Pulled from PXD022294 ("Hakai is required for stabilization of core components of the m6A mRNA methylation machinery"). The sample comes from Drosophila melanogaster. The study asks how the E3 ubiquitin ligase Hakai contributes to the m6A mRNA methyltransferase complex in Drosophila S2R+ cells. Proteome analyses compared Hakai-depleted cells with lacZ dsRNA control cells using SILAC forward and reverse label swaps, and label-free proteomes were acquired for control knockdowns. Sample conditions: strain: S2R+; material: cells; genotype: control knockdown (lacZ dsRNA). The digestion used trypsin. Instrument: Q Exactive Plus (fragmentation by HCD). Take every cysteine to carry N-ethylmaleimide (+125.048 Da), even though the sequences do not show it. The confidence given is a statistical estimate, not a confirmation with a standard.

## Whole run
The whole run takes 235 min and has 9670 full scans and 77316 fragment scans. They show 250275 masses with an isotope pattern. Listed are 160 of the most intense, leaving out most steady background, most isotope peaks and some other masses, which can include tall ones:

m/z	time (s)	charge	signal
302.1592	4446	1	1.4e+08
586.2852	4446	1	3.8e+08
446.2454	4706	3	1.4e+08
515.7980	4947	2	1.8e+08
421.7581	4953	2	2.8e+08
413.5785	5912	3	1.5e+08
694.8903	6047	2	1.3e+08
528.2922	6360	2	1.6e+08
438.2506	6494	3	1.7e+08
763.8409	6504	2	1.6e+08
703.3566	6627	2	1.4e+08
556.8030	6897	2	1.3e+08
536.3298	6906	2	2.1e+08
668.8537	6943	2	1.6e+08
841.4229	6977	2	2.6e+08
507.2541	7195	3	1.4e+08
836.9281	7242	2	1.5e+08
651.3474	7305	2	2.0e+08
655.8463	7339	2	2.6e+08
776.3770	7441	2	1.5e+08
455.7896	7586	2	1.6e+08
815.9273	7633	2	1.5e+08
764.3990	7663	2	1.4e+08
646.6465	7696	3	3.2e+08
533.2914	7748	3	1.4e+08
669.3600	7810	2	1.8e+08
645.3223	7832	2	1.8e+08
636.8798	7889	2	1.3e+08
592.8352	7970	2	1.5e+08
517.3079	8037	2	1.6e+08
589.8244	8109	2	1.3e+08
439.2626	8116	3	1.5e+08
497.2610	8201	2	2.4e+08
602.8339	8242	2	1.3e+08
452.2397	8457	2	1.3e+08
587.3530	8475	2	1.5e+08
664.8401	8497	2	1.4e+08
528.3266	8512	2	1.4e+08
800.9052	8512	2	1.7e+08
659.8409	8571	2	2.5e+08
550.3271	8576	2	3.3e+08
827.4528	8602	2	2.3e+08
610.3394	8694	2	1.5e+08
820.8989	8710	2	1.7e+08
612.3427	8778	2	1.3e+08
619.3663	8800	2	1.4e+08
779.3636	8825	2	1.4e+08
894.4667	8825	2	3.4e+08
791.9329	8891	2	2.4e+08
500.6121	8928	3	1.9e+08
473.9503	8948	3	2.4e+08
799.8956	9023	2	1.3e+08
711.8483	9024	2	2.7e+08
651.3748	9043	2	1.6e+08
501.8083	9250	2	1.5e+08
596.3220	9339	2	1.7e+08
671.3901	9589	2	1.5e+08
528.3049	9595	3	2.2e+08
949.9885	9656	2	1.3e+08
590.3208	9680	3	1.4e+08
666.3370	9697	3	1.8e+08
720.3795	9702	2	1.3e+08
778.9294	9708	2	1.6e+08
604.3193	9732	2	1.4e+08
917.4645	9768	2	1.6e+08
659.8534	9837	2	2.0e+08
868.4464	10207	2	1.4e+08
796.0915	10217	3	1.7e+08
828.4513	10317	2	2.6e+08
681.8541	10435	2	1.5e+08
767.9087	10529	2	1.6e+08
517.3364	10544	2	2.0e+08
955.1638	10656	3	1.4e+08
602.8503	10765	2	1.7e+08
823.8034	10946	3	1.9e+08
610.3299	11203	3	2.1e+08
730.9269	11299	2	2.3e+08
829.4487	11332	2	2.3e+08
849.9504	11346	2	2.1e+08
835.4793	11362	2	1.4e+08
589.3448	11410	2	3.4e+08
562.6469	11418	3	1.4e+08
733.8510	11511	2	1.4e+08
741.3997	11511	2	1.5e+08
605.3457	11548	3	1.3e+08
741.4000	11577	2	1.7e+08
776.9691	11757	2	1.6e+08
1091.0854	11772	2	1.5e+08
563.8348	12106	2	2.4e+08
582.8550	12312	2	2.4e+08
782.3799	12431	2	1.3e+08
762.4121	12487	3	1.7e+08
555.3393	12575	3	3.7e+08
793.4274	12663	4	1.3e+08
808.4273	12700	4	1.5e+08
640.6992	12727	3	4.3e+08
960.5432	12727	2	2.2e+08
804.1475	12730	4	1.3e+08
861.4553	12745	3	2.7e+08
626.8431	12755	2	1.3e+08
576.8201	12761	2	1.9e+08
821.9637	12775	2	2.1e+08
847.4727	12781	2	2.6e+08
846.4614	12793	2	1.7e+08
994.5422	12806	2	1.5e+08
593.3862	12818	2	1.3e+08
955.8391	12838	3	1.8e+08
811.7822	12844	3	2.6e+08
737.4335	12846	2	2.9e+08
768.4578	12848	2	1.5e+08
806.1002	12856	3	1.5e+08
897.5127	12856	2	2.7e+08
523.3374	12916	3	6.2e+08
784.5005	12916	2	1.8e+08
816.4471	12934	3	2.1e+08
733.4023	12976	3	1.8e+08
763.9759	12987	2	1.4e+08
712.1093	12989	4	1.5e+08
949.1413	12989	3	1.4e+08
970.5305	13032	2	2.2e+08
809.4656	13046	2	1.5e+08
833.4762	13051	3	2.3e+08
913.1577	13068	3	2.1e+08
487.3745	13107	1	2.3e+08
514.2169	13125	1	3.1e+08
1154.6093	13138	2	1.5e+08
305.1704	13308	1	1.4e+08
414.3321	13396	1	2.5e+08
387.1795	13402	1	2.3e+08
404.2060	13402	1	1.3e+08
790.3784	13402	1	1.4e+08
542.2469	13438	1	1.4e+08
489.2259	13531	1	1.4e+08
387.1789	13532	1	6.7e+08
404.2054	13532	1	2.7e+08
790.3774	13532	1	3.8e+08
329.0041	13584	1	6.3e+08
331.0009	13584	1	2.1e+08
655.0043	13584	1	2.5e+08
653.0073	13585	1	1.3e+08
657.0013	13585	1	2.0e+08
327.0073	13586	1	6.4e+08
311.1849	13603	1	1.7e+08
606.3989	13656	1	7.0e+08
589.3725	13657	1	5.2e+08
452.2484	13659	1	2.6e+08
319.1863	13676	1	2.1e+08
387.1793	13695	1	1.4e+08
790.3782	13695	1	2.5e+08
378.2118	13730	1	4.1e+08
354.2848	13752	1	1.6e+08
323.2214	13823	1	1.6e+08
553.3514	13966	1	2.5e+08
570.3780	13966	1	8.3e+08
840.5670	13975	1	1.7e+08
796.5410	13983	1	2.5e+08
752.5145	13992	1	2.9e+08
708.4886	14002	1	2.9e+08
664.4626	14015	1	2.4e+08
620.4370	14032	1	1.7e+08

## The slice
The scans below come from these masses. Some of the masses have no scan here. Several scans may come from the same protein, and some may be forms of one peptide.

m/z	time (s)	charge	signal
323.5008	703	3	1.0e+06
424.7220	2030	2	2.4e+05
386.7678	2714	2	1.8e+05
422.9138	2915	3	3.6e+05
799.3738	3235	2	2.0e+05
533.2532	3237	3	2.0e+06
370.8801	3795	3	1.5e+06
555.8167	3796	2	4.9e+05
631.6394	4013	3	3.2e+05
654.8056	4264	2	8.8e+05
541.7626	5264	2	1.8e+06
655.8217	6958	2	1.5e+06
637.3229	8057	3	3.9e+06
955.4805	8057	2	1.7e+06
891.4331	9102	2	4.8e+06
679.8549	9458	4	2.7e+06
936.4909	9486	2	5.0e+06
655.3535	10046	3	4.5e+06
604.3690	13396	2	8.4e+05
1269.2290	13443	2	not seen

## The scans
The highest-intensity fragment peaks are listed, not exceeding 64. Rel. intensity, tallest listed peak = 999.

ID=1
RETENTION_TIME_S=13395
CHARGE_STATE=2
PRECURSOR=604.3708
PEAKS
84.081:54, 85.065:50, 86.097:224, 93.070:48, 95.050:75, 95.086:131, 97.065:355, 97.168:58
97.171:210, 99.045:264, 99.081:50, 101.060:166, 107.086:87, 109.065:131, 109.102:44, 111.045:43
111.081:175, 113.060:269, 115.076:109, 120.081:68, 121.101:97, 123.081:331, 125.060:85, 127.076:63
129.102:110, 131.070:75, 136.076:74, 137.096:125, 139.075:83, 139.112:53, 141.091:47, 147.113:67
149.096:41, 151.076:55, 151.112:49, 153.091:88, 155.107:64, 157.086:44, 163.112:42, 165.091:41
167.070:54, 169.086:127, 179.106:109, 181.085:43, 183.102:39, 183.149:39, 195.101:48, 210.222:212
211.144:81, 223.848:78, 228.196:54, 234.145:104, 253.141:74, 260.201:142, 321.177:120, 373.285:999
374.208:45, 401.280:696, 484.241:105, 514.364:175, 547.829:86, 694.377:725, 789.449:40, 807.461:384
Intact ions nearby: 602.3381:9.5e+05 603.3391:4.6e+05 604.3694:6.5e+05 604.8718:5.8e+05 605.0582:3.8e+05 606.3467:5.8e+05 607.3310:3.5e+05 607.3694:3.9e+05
Labelled peaks: nothing assigned
ID: no confident match

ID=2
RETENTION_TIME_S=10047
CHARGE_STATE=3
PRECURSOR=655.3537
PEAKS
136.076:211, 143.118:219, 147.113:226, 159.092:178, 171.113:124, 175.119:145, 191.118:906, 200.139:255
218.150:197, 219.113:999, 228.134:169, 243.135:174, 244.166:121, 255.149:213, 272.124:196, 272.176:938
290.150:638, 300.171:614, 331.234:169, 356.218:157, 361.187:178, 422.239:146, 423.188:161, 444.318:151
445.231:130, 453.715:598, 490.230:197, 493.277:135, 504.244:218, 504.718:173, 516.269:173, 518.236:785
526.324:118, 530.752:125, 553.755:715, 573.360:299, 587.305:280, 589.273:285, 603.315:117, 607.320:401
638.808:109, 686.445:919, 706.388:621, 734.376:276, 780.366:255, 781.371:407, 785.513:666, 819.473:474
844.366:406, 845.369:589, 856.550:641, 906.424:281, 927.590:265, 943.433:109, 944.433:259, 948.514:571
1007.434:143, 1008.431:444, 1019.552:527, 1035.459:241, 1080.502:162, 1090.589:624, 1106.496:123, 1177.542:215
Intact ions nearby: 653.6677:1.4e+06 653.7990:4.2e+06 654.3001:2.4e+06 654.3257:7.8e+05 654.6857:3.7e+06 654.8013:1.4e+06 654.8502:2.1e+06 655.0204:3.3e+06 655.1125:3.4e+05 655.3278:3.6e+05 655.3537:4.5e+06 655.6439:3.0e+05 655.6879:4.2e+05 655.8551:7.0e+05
Labelled peaks:
  147.11 y1 +K
  218.15 y2 +A
  331.23 y3 +L
  444.32 y4 +I
  573.36 y5 +E
  686.45 y6 +I
  785.51 y7 +V
  856.55 y8 +A
  927.59 y9 +A
  171.11 b2 +AV
  445.23 b4 +HH
  516.27 b5 +A
  587.31 b6 +A
  734.38 b7 +F
  906.42 b9 +GD
  453.72 b9++
  1035.46 b10 +E
  518.24 b10++
  1106.50 b11 +A
  553.76 b11++
  1177.54 b12 +A
  589.27 b12++
  638.81 b13++ +V
  200.14 y2-H2O
  143.12 a2
  272.12 int(EAA)
  290.15 int(AAF)
  356.22 int(IEI)
ID: AVHHAAFGDEAAVIEILAK picked at isotope +2
Chance of being right: 0.99

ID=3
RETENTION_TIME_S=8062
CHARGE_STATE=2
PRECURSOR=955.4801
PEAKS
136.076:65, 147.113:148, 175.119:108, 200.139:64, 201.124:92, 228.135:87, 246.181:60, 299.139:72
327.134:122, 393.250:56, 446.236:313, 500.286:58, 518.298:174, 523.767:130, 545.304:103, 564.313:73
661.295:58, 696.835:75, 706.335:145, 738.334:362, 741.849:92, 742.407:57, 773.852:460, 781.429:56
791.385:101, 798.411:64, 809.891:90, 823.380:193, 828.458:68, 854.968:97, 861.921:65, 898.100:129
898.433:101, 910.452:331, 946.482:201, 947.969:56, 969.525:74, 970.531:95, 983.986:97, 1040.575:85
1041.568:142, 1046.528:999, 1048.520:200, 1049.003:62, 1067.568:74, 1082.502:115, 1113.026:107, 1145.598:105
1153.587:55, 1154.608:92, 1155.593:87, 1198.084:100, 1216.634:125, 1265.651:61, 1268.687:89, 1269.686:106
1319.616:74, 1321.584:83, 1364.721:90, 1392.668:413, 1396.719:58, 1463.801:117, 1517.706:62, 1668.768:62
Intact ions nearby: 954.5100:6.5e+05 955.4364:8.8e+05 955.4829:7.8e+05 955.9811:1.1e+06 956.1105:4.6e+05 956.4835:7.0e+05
Labelled peaks:
  147.11 y1 +K
  246.18 y2 +V
  393.25 y3 +F
  1082.50 y10
  1392.67 y13 +PNV
  696.84 y13++
  1668.77 y15 +FE
  518.30 b4
  828.46 b7 +PNV
  1517.71 b14
  500.29 b4-H2O
  946.48 prec-H2O++
ID: KLFEPNVSGDATEEFVK
Chance of being right: 0.90

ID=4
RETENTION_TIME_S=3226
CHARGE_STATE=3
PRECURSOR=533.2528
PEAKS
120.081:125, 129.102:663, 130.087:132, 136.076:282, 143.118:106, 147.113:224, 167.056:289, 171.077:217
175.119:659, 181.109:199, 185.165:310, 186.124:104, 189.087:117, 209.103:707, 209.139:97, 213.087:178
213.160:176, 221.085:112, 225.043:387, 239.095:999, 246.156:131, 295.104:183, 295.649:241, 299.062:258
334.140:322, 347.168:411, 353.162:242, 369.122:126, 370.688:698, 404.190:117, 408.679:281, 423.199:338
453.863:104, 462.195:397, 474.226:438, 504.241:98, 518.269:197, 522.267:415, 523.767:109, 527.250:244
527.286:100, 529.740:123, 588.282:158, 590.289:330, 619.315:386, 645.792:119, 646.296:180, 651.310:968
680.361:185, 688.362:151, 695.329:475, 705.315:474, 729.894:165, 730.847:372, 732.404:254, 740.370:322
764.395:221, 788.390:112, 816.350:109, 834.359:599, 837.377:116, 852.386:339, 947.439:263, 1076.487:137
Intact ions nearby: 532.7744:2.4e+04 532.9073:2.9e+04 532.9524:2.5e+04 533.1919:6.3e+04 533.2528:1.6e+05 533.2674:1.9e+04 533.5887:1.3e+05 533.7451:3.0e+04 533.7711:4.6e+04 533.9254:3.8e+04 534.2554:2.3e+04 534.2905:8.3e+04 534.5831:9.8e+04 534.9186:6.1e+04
Labelled peaks:
  175.12 y1 +R
  347.17 y3 +GD
  462.20 y4 +D
  590.29 y5 +K
  295.65 y5++
  705.32 y6 +D
  353.16 y6++
  834.36 y7 +E
  947.44 y8 +I
  474.23 y8++
  1076.49 y9 +E
  588.28 y10++ +V
  645.79 y11++ +D
  695.33 y12++ +V
  730.85 y13++ +A
  209.10 b2 +HA
  423.20 b4 +VD
  522.27 b5 +V
  651.31 b6 +E
  764.40 b7 +I
  816.35 y7-H2O
  408.68 y7-H2O++
  529.74 y9-H2O++
  646.30 b12-NH3++
  181.11 a2
  527.25 prec-H2O+++
ID: HAVDVEIEDKDGDR
Chance of being right: 0.99

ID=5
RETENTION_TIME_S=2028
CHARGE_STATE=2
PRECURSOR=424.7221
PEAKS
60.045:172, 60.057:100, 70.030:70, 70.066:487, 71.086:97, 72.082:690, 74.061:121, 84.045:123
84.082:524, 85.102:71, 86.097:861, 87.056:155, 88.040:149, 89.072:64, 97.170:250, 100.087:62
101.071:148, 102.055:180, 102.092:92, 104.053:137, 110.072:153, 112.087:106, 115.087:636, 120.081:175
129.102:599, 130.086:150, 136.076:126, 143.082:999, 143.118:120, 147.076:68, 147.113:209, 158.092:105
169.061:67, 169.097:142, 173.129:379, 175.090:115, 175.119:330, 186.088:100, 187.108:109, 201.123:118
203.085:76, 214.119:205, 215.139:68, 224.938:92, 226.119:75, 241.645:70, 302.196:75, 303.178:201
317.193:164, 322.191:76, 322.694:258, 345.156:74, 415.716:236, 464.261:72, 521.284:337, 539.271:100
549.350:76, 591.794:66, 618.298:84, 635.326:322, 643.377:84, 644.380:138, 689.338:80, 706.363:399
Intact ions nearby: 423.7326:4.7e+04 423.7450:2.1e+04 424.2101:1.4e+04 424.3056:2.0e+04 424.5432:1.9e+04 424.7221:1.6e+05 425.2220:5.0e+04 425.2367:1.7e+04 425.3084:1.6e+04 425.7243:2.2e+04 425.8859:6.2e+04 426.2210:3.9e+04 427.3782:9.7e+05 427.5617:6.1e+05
Labelled peaks:
  175.12 y1 +R
  317.19 y3 +AA
  464.26 y4 +F
  521.28 y5 +G
  635.33 y6 +N
  706.36 y7 +A
  143.08 b2 +AA
  214.12 b3 +A
  158.09 y1-NH3
  618.30 y6-NH3
  689.34 y7-NH3
  115.09 a2
  415.72 prec-H2O++
  87.06 immonium N
  112.09 immonium R-NH3
  120.08 immonium F
ID: AAANGFAAR
Chance of being right: 0.99

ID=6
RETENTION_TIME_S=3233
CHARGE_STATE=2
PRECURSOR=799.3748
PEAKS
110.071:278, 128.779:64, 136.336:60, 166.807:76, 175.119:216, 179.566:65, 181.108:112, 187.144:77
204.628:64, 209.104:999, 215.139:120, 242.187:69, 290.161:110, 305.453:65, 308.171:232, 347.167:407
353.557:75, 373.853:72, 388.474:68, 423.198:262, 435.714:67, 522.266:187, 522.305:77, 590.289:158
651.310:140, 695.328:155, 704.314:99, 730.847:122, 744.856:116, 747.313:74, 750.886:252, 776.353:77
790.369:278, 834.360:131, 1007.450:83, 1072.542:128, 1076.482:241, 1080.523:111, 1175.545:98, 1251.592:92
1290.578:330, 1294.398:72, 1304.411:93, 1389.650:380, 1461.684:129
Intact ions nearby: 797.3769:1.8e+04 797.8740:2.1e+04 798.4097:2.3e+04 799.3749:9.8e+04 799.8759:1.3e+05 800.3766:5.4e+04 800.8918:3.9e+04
Same neutral mass as scan 4, in a different charge state and at about the same time. Shared peaks include that scan's b6, y1, y3, y5, y7, y9, y12++ and y13++.
Labelled peaks:
  175.12 y1 +R
  347.17 y3 +GD
  590.29 y5 +KD
  834.36 y7 +ED
  1076.48 y9 +EI
  1175.55 y10 +V
  1290.58 y11 +D
  1389.65 y12 +V
  695.33 y12++
  730.85 y13++ +A
  209.10 b2 +HA
  308.17 b3 +V
  423.20 b4 +D
  522.27 b5 +V
  651.31 b6 +E
  1251.59 b11
  290.16 b3-H2O
  181.11 a2
  790.37 prec-H2O++
  110.07 immonium H
ID: HAVDVEIEDKDGDR
Chance of being right: 0.99

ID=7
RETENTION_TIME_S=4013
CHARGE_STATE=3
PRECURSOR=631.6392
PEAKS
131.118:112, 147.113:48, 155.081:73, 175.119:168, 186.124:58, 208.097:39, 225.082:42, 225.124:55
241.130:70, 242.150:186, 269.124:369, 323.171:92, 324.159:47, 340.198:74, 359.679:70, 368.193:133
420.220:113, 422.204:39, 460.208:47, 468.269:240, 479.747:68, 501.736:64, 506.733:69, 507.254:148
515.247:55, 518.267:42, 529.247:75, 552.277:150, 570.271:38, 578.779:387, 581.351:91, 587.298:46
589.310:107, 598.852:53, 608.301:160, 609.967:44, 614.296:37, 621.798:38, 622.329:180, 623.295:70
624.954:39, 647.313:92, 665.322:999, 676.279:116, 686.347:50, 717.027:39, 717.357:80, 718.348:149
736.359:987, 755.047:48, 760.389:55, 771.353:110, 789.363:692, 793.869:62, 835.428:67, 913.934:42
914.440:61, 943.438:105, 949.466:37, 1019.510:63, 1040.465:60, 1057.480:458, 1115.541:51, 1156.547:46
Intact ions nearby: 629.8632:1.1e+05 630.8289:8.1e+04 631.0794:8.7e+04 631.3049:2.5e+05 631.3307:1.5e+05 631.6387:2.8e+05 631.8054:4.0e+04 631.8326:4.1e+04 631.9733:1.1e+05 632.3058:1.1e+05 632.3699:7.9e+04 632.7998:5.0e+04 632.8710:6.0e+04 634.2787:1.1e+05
Labelled peaks:
  175.12 y1 +R
  420.22 y4 +SSA
  507.25 y5 +S
  608.30 y6 +T
  665.32 y7 +G
  736.36 y8 +A
  835.43 y9 +V
  949.47 y10 +N
  552.28 y12++ +PG
  460.21 b4
  676.28 b6 +SE
  789.36 b7 +L
  943.44 b9 +PG
  1057.48 b10 +N
  529.25 b10++
  1156.55 b11 +V
  578.78 b11++
  614.30 b12++ +A
  647.31 y7-H2O
  324.16 y7-H2O++
  718.35 y8-H2O
  359.68 y8-H2O++
  771.35 b7-H2O
  155.08 int(PG)
  269.12 int(PGN)
  368.19 int(PGNV)
ID: KTDDSELPGNVAGTSSSAR picked at isotope +1
Chance of being right: 0.99

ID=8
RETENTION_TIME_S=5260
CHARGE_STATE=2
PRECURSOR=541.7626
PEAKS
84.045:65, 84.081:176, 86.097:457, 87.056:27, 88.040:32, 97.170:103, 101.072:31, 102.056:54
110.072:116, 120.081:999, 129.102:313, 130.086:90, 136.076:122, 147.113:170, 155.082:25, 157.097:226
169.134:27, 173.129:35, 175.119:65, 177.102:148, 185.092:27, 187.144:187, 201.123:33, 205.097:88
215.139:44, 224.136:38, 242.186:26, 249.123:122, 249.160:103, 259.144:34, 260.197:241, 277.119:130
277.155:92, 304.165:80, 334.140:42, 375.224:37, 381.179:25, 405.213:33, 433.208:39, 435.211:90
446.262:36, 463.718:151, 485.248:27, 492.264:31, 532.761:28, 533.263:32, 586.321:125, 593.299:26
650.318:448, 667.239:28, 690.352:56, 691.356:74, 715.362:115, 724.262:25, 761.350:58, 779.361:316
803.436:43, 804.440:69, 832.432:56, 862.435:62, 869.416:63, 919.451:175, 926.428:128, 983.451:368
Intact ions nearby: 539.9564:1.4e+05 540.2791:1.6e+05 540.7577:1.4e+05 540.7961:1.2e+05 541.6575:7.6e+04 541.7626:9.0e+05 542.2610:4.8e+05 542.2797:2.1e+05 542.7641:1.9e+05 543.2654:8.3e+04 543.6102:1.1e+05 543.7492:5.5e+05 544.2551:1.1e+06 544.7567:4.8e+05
Labelled peaks:
  147.11 y1 +K
  260.20 y2 +L
  375.22 y3 +D
  446.26 y4 +A
  593.30 y5 +M[+15.9949]
  650.32 y6 +G
  779.36 y7 +E
  926.43 y8 +F
  463.72 y8++
  983.45 y9 +G
  157.10 b2 +VG
  304.17 b3 +F
  433.21 b4 +E
  130.09 y1-NH3
  242.19 y2-H2O
  586.32 y6-CH4SO
  715.36 y7-CH4SO
  761.35 y7-H2O
  381.18 y7-H2O++
  862.44 y8-CH4SO
  919.45 y9-CH4SO
  129.10 a2
  405.21 a4
  532.76 prec-H2O++
  177.10 int(GF-CO)
  205.10 int(GF)
  249.12 int(FE-CO)
  277.12 int(FE)
  334.14 int(GFE)
  84.05 immonium E-H2O
  84.08 immonium K-NH3
  86.10 immonium L/I
  88.04 immonium D
  102.06 immonium E
  120.08 immonium F
  533.26 prec-H2O++ iso1
ID: VGFEGM[+15.9949]ADLK
Chance of being right: 0.99

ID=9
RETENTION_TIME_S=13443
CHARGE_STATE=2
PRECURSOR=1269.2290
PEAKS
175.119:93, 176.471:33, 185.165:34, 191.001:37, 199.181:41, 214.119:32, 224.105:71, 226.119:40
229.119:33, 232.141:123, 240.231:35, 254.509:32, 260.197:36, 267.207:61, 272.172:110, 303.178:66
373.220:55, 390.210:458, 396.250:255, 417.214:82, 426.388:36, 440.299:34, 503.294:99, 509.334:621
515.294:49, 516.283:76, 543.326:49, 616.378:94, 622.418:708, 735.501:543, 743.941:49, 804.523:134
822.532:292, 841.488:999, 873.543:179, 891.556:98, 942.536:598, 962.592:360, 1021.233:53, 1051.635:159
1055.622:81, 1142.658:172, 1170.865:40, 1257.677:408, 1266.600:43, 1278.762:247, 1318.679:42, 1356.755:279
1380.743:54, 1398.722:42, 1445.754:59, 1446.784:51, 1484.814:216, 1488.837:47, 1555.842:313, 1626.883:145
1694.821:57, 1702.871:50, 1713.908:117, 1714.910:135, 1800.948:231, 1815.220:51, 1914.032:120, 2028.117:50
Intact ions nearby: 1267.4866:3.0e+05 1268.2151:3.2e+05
Labelled peaks: nothing assigned
ID: not identified

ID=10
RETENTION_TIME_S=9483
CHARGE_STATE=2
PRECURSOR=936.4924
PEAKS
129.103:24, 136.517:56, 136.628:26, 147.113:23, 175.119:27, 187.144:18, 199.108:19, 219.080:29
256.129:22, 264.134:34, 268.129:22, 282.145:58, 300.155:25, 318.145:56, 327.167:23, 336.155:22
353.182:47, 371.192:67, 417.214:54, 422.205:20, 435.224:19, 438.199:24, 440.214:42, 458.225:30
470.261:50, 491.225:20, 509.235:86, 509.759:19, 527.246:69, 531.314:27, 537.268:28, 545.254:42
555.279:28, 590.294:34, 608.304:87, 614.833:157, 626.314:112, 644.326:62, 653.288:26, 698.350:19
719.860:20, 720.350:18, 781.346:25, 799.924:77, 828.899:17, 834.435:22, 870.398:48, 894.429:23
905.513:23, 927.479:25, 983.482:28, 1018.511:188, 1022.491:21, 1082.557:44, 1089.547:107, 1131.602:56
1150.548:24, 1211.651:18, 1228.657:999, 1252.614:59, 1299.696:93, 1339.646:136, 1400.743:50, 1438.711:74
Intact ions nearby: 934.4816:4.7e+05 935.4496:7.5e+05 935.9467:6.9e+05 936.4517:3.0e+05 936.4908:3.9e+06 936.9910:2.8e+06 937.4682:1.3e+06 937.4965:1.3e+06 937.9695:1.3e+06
Labelled peaks:
  147.11 y1 +K
  531.31 y5
  905.51 y8 +FQV
  1131.60 y10 +PE
  1228.66 y11 +P
  614.83 y11++
  1299.70 y12 +A
  1400.74 y13 +T
  799.92 y15++ +PT
  371.19 b4
  644.33 b7 +TTA
  129.10 y1-H2O
  834.44 y16-H2O++
  256.13 b3-H2O
  353.18 b4-H2O
  555.28 b6-H2O
  626.31 b7-H2O
  927.48 prec-H2O++
  199.11 int(PT)
  282.15 int(PTT-H2O)
  300.16 int(PTT)
  698.35 int(PPEFQV)
ID: VSSPTTAPPEFQVGDIVK
Chance of being right: 0.99
Probable second peptide in the scan: AM[+15.9949]LQM[+15.9949]IQQLQSDFER, charge 2, m/z 935.44; its peaks: y1 175.12, b2 219.08, y5 653.29, y6 781.35, y7 894.43, y8 1022.49, b9 1089.55, y9 1150.55

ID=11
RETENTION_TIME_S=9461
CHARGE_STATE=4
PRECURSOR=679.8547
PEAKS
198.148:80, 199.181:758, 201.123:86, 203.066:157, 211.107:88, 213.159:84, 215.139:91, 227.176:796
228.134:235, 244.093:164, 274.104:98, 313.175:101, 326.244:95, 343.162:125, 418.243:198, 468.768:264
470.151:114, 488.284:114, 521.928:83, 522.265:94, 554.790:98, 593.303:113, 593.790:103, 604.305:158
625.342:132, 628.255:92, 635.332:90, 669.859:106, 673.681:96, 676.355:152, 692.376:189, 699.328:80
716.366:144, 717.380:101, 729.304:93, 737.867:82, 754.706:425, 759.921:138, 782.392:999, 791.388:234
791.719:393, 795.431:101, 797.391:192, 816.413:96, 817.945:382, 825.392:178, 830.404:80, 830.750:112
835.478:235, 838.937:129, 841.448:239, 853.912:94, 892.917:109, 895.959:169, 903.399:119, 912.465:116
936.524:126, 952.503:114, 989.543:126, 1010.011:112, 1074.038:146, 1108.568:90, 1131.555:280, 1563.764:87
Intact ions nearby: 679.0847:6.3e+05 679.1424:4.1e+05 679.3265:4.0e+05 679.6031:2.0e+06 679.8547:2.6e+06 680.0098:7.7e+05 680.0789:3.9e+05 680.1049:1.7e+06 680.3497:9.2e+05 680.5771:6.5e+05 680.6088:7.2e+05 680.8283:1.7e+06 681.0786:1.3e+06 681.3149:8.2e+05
Labelled peaks:
  488.28 y4
  625.34 y5 +H
  313.18 y5++
  835.48 y7 +PL
  418.24 y7++
  936.52 y8 +T
  468.77 y8++
  1108.57 y10 +GD
  554.79 y10++
  676.36 y12++ +KD
  1563.76 y14 +PD
  782.39 y14++
  521.93 y14+++
  838.94 y15++ +I
  895.96 y16++ +N
  952.50 y17++ +L
  635.33 y17+++
  1010.01 y18++ +D
  673.68 y18+++
  1074.04 y20++ +GA
  716.37 y20+++
  1131.56 y21++ +D
  754.71 y21+++
  797.39 y22+++ +Q
  830.40 y23+++ +V
  227.18 b2 +LL
  326.24 b3 +V
  199.18 a2
  213.16 int(LV)
  228.13 int(VQ)
  244.09 int(QD)
  274.10 int(GDT)
  343.16 int(VQD)
  628.26 int(PDKDGD)
  522.27 y14+++ iso1
ID: LLVQDGADLNIPDKDGDTPLHEALR picked at isotope +1
Chance of being right: 0.99

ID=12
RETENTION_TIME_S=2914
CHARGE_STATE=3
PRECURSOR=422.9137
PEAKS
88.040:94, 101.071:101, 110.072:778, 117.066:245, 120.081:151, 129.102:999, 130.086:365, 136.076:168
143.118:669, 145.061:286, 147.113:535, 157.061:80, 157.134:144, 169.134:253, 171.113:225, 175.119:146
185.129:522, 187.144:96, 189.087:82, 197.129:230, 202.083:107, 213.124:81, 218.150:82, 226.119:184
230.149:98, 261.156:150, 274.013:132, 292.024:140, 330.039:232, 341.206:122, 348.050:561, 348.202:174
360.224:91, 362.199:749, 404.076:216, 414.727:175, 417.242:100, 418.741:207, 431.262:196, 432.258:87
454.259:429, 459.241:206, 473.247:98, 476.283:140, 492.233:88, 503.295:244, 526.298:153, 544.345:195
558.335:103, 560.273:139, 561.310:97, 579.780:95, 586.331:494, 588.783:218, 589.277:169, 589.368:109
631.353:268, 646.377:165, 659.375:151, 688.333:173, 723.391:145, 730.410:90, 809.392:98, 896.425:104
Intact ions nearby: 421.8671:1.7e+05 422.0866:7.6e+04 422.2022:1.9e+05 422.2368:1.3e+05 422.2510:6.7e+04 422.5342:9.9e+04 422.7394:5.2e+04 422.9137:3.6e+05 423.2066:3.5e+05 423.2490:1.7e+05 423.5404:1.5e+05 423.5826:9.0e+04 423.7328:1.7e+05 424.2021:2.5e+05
Labelled peaks:
  147.11 y1 +K
  261.16 y2 +N
  360.22 y3 +V
  431.26 y4 +A
  544.35 y5 +I
  341.21 y6++ +H
  473.25 b4
  586.33 b5 +L
  723.39 b6 +H
  362.20 b6++
  418.74 b7++ +I
  454.26 b8++ +A
  129.10 y1-H2O
  130.09 y1-NH3
  432.26 y8-H2O++
  558.34 a5
  417.24 prec-NH3+++
  101.07 immonium Q
  110.07 immonium H
ID: RQTSLHIAVNK
Chance of being right: 0.99

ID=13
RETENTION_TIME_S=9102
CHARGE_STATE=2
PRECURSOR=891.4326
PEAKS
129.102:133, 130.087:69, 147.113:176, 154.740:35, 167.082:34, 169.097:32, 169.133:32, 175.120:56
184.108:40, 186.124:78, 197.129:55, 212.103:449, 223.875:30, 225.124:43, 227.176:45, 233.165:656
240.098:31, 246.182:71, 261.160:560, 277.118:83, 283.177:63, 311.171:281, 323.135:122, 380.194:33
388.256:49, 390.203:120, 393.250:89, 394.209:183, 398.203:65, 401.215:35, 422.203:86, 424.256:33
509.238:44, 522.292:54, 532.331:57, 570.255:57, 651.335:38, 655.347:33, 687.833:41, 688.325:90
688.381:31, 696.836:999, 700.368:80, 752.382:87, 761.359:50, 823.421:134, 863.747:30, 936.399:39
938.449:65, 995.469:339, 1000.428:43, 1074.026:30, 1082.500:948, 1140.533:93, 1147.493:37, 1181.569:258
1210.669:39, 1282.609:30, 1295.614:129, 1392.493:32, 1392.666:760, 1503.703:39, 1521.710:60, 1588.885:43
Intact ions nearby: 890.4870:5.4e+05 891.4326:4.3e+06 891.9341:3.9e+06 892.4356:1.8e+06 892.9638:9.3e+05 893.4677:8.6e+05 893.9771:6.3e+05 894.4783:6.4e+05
Against scan 3, this peptide measures about 128.10 Da lighter. The peaks in common include that scan's y1, y2, y3, y10, y13 and y13++. Shifted by that mass: scan 3's b4 to 390.20 (b3 here), b7 to 700.37 (b6 here).
Labelled peaks:
  147.11 y1 +K
  246.18 y2 +V
  393.25 y3 +F
  522.29 y4 +E
  651.34 y5 +E
  752.38 y6 +T
  823.42 y7 +A
  938.45 y8 +D
  995.47 y9 +G
  1082.50 y10 +S
  1181.57 y11 +V
  1295.61 y12 +N
  1392.67 y13 +P
  696.84 y13++
  1521.71 y14 +E
  761.36 y14++
  261.16 b2 +LF
  390.20 b3 +E
  700.37 b6 +PNV
  129.10 y1-H2O
  130.09 y1-NH3
  687.83 y13-H2O++
  688.33 y13-NH3++
  1503.70 y14-H2O
  233.17 a2
  184.11 int(PN-CO)
  212.10 int(PN)
  277.12 int(FE)
  311.17 int(PNV)
  398.20 int(PNVS)
  570.26 int(PNVSGD)
ID: LFEPNVSGDATEEFVK
Chance of being right: 0.99

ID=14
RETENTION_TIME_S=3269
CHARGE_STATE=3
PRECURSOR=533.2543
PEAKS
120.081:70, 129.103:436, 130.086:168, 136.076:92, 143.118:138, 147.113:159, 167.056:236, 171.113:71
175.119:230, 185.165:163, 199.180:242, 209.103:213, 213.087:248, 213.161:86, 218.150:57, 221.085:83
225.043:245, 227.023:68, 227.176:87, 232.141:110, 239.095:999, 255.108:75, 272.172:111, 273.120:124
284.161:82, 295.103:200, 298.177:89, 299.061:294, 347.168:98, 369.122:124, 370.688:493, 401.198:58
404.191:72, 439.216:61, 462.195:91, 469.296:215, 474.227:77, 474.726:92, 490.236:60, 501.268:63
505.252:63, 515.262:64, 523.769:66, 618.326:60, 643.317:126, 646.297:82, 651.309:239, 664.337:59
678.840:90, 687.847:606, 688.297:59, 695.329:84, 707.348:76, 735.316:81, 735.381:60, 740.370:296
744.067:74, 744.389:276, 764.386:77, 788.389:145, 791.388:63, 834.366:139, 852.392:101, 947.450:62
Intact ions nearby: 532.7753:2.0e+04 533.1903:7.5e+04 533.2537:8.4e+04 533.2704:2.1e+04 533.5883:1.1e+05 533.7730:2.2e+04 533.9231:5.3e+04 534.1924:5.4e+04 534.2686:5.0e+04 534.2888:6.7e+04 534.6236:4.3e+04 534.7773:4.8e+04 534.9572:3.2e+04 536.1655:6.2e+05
The same precursor as scan 4. Recurring here: scan 4's b7, y1, y3, y4, y7, y8, y8++ and y12++.
Labelled peaks:
  175.12 y1 +R
  347.17 y3 +GD
  462.20 y4 +D
  834.37 y7 +EDK
  947.45 y8 +I
  474.23 y8++
  695.33 y12++
  209.10 b2 +HA
  651.31 b6
  764.39 b7 +I
  273.12 y2-NH3
  688.30 y6-NH3
  646.30 b12-NH3++
  474.73 y8++ iso1
ID: HAVDVEIEDKDGDR
Chance of being right: 0.90

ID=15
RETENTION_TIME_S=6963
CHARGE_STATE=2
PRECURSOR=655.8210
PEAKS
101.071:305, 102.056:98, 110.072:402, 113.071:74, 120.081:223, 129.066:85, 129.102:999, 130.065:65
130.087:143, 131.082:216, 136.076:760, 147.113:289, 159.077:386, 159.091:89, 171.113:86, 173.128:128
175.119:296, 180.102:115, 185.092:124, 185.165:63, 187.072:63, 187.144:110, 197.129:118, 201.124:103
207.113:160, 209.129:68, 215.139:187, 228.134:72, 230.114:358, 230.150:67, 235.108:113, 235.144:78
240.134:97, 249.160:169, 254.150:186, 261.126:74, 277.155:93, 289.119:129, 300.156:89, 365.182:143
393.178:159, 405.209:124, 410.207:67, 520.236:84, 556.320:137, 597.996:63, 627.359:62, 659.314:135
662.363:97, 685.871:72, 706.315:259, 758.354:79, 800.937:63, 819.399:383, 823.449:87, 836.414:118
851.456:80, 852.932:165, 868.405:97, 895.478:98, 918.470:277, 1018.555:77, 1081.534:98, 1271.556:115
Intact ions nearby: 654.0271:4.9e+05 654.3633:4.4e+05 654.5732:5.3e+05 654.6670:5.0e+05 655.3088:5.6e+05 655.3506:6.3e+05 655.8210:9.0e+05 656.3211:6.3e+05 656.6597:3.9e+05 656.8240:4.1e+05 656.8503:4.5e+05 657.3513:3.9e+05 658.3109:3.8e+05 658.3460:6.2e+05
Labelled peaks:
  147.11 y1 +K
  405.21 y4 +NGS
  520.24 y5 +D
  706.32 y6 +W
  819.40 y7 +I
  410.21 y7++
  918.47 y8 +V
  1081.53 y9 +Y
  159.08 b2 +SA
  230.11 b3 +A
  393.18 b4 +Y
  129.10 y1-H2O
  130.09 y1-NH3
  131.08 a2
  365.18 a4
  136.08 immonium Y
  159.09 immonium W
ID: SAAYVIWDNGSK
Chance of being right: 0.99

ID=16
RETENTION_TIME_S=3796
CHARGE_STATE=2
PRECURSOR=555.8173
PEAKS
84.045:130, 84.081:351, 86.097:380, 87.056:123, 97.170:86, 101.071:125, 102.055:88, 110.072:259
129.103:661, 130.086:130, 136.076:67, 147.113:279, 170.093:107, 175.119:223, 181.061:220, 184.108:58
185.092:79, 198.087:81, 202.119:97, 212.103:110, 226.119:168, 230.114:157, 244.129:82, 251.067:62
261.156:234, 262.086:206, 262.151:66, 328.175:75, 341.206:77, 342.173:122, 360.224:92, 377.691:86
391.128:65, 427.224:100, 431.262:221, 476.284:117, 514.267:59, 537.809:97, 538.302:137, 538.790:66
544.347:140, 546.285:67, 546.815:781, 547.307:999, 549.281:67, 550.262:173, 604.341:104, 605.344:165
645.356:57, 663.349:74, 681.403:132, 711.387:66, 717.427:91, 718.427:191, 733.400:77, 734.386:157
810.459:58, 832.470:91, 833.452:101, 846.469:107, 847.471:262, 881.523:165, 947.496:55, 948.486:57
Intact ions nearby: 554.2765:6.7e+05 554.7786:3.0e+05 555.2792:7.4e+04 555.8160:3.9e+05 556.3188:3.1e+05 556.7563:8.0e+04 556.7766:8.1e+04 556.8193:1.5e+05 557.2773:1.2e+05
Against scan 12, this peptide measures about 156.10 Da lighter. The peaks in common include that scan's y1, y2, y3, y4, y5 and y6++.
Labelled peaks:
  147.11 y1 +K
  261.16 y2 +N
  360.22 y3 +V
  431.26 y4 +A
  544.35 y5 +I
  681.40 y6 +H
  341.21 y6++
  881.52 y8 +SL
  230.11 b2 +QT
  129.10 y1-H2O
  130.09 y1-NH3
  244.13 y2-NH3
  212.10 b2-H2O
  549.28 b5-H2O
  550.26 b5-NH3
  663.35 b6-NH3
  733.40 b7-H2O
  734.39 b7-NH3
  832.47 b8-H2O
  833.45 b8-NH3
  947.50 b9-NH3
  101.07 a1
  202.12 a2
  546.82 prec-H2O++
  547.31 prec-NH3++
  84.05 immonium Q-NH3
  84.08 immonium K-NH3
  86.10 immonium L/I
  87.06 immonium N
  110.07 immonium H
ID: QTSLHIAVNK
Chance of being right: 0.99
Probable second peptide in the scan: NM[+15.9949]ELQTLSR, charge 2, m/z 554.28; its peaks: y1 175.12, b2 262.09, y2 262.15, b3 391.13, y4 476.28, y5 604.34, y6 717.43, y7 846.47

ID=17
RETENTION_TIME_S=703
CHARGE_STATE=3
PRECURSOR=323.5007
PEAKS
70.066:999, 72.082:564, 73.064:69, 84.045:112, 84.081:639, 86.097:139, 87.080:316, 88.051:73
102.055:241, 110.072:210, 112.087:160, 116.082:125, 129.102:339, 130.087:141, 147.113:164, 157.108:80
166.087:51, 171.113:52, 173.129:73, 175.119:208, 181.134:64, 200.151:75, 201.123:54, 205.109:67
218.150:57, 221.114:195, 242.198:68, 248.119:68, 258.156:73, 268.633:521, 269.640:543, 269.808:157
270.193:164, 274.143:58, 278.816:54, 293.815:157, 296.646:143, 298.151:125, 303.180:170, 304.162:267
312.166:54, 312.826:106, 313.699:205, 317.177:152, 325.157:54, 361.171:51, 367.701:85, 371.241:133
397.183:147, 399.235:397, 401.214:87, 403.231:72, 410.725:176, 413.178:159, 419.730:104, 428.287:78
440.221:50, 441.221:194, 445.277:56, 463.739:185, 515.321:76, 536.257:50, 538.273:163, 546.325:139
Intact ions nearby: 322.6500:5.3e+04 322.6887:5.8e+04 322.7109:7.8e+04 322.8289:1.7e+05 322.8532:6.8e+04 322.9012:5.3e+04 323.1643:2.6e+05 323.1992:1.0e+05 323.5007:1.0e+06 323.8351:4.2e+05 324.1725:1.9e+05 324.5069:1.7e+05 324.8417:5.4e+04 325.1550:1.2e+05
Labelled peaks: nothing assigned
ID: no peptide assigned

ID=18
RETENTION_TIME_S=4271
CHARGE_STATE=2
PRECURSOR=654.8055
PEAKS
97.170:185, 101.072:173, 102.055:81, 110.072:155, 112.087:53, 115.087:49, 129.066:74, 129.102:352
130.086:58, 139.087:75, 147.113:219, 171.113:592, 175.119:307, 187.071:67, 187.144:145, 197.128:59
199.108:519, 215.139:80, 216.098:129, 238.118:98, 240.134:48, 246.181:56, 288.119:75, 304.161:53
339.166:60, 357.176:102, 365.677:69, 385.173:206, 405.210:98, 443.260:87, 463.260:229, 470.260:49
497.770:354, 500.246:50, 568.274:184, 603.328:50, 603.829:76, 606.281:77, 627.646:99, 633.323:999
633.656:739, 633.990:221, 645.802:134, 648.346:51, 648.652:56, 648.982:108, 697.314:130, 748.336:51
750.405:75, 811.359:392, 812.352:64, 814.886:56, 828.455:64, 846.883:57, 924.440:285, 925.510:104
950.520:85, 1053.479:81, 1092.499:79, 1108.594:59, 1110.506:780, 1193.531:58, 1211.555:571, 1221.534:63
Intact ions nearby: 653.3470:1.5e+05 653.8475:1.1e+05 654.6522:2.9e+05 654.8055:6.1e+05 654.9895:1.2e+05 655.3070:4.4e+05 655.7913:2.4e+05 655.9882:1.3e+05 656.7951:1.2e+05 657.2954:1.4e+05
Labelled peaks: nothing assigned
ID: no peptide assigned

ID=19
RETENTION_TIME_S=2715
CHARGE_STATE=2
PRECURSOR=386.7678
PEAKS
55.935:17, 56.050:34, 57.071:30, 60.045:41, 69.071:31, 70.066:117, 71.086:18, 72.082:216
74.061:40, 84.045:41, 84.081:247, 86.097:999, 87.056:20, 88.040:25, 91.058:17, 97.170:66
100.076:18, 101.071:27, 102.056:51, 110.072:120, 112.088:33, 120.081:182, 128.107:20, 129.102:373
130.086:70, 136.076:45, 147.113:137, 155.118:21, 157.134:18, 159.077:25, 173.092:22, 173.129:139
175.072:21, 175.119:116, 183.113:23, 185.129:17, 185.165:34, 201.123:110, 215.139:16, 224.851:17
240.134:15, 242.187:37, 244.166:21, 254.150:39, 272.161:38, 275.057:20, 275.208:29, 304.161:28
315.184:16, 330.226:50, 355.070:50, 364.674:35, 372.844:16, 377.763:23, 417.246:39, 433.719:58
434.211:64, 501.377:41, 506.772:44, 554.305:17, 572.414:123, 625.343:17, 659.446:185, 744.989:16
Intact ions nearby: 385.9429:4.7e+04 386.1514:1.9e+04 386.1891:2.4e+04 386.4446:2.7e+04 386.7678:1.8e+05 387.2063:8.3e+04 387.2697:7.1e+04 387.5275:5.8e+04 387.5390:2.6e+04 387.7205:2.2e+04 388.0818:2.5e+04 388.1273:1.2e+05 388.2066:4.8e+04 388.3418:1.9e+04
Labelled peaks:
  147.11 y1 +K
  275.21 y2 +K
  501.38 y4 +IL
  572.41 y5 +A
  659.45 y6 +S
  330.23 y6++
  201.12 b2 +LS
  272.16 b3 +A
  129.10 y1-H2O
  130.09 y1-NH3
  183.11 b2-H2O
  254.15 b3-H2O
  173.13 a2
  244.17 a3
  377.76 prec-H2O++
  157.13 int(AI-CO)
  159.08 int(SA)
  185.13 int(AI)
  242.19 int(LK)
  60.05 immonium S
  84.08 immonium K-NH3
  86.10 immonium L/I
ID: LSAILKK
Chance of being right: 0.75

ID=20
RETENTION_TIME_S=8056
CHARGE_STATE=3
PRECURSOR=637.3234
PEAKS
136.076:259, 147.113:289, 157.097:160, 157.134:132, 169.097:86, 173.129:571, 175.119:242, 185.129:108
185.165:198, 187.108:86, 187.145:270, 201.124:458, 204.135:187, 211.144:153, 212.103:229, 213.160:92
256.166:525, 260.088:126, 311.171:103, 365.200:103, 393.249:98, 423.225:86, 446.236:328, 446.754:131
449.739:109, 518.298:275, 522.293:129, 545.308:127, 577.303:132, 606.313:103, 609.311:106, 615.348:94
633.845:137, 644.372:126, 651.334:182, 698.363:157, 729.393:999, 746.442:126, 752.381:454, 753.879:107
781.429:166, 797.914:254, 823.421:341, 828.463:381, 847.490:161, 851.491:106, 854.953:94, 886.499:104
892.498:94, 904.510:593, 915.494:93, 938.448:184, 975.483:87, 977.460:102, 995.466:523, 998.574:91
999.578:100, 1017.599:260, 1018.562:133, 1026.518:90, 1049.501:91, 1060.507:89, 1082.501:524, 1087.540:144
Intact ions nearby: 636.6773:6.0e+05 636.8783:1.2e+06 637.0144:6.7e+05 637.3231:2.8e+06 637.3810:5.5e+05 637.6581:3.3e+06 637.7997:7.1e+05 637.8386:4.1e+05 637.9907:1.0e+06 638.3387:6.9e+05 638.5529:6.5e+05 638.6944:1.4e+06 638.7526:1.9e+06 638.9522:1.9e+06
Same neutral mass as scan 3, at another charge and at about the same time. The peaks in common include scan 3's b4, b7, y1, y3 and y10.
Labelled peaks:
  147.11 y1 +K
  393.25 y3 +FV
  522.29 y4 +E
  651.33 y5 +E
  752.38 y6 +T
  823.42 y7 +A
  938.45 y8 +D
  995.47 y9 +G
  1082.50 y10 +S
  518.30 b4
  615.35 b5 +P
  729.39 b6 +N
  365.20 b6++
  828.46 b7 +V
  915.49 b8 +S
  1087.54 b10 +GD
  977.46 y9-H2O
  449.74 b8-NH3++
  260.09 int(SGD)
  311.17 int(PNV)
ID: KLFEPNVSGDATEEFVK
Chance of being right: 0.99

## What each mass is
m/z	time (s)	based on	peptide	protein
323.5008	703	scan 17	unlabelled	-
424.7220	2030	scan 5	AAANGFAAR	mib1
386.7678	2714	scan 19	LSAILKK (uncertain)	mib1 (or a close relative), if the peptide is right
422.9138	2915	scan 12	RQTSLHIAVNK	mib1
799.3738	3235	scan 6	HAVDVEIEDKDGDR	mib1
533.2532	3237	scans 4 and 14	HAVDVEIEDKDGDR	mib1
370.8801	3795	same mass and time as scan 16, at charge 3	QTSLHIAVNK	mib1
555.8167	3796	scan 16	QTSLHIAVNK	mib1
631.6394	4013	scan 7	KTDDSELPGNVAGTSSSAR picked at isotope +1	mib1
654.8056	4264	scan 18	unlabelled	-
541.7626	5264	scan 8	VGFEGM[+15.9949]ADLK	mib1
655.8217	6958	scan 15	SAAYVIWDNGSK	mib1
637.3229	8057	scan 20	KLFEPNVSGDATEEFVK	mib1
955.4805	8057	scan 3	KLFEPNVSGDATEEFVK	mib1
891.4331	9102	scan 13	LFEPNVSGDATEEFVK	mib1
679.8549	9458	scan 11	LLVQDGADLNIPDKDGDTPLHEALR picked at isotope +1	mib1
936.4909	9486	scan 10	VSSPTTAPPEFQVGDIVK	mib1
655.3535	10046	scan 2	AVHHAAFGDEAAVIEILAK picked at isotope +2	mib1
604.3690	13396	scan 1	unlabelled	-
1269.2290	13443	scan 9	unlabelled	-

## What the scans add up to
- Scans 2, 3, 4, 5, 6, 7, 8, 10, 11, 12, 13, 14, 15, 16 and 20: 12 peptides of E3 ubiquitin-protein ligase mind-bomb (mib1, Q9VUX2). These scans cover residues 285-296, 301-310, 408-425, 511-536, 590-622, 634-644, 788-812 and 889-907 of its 1226 residues. Scan 19 may belong here too.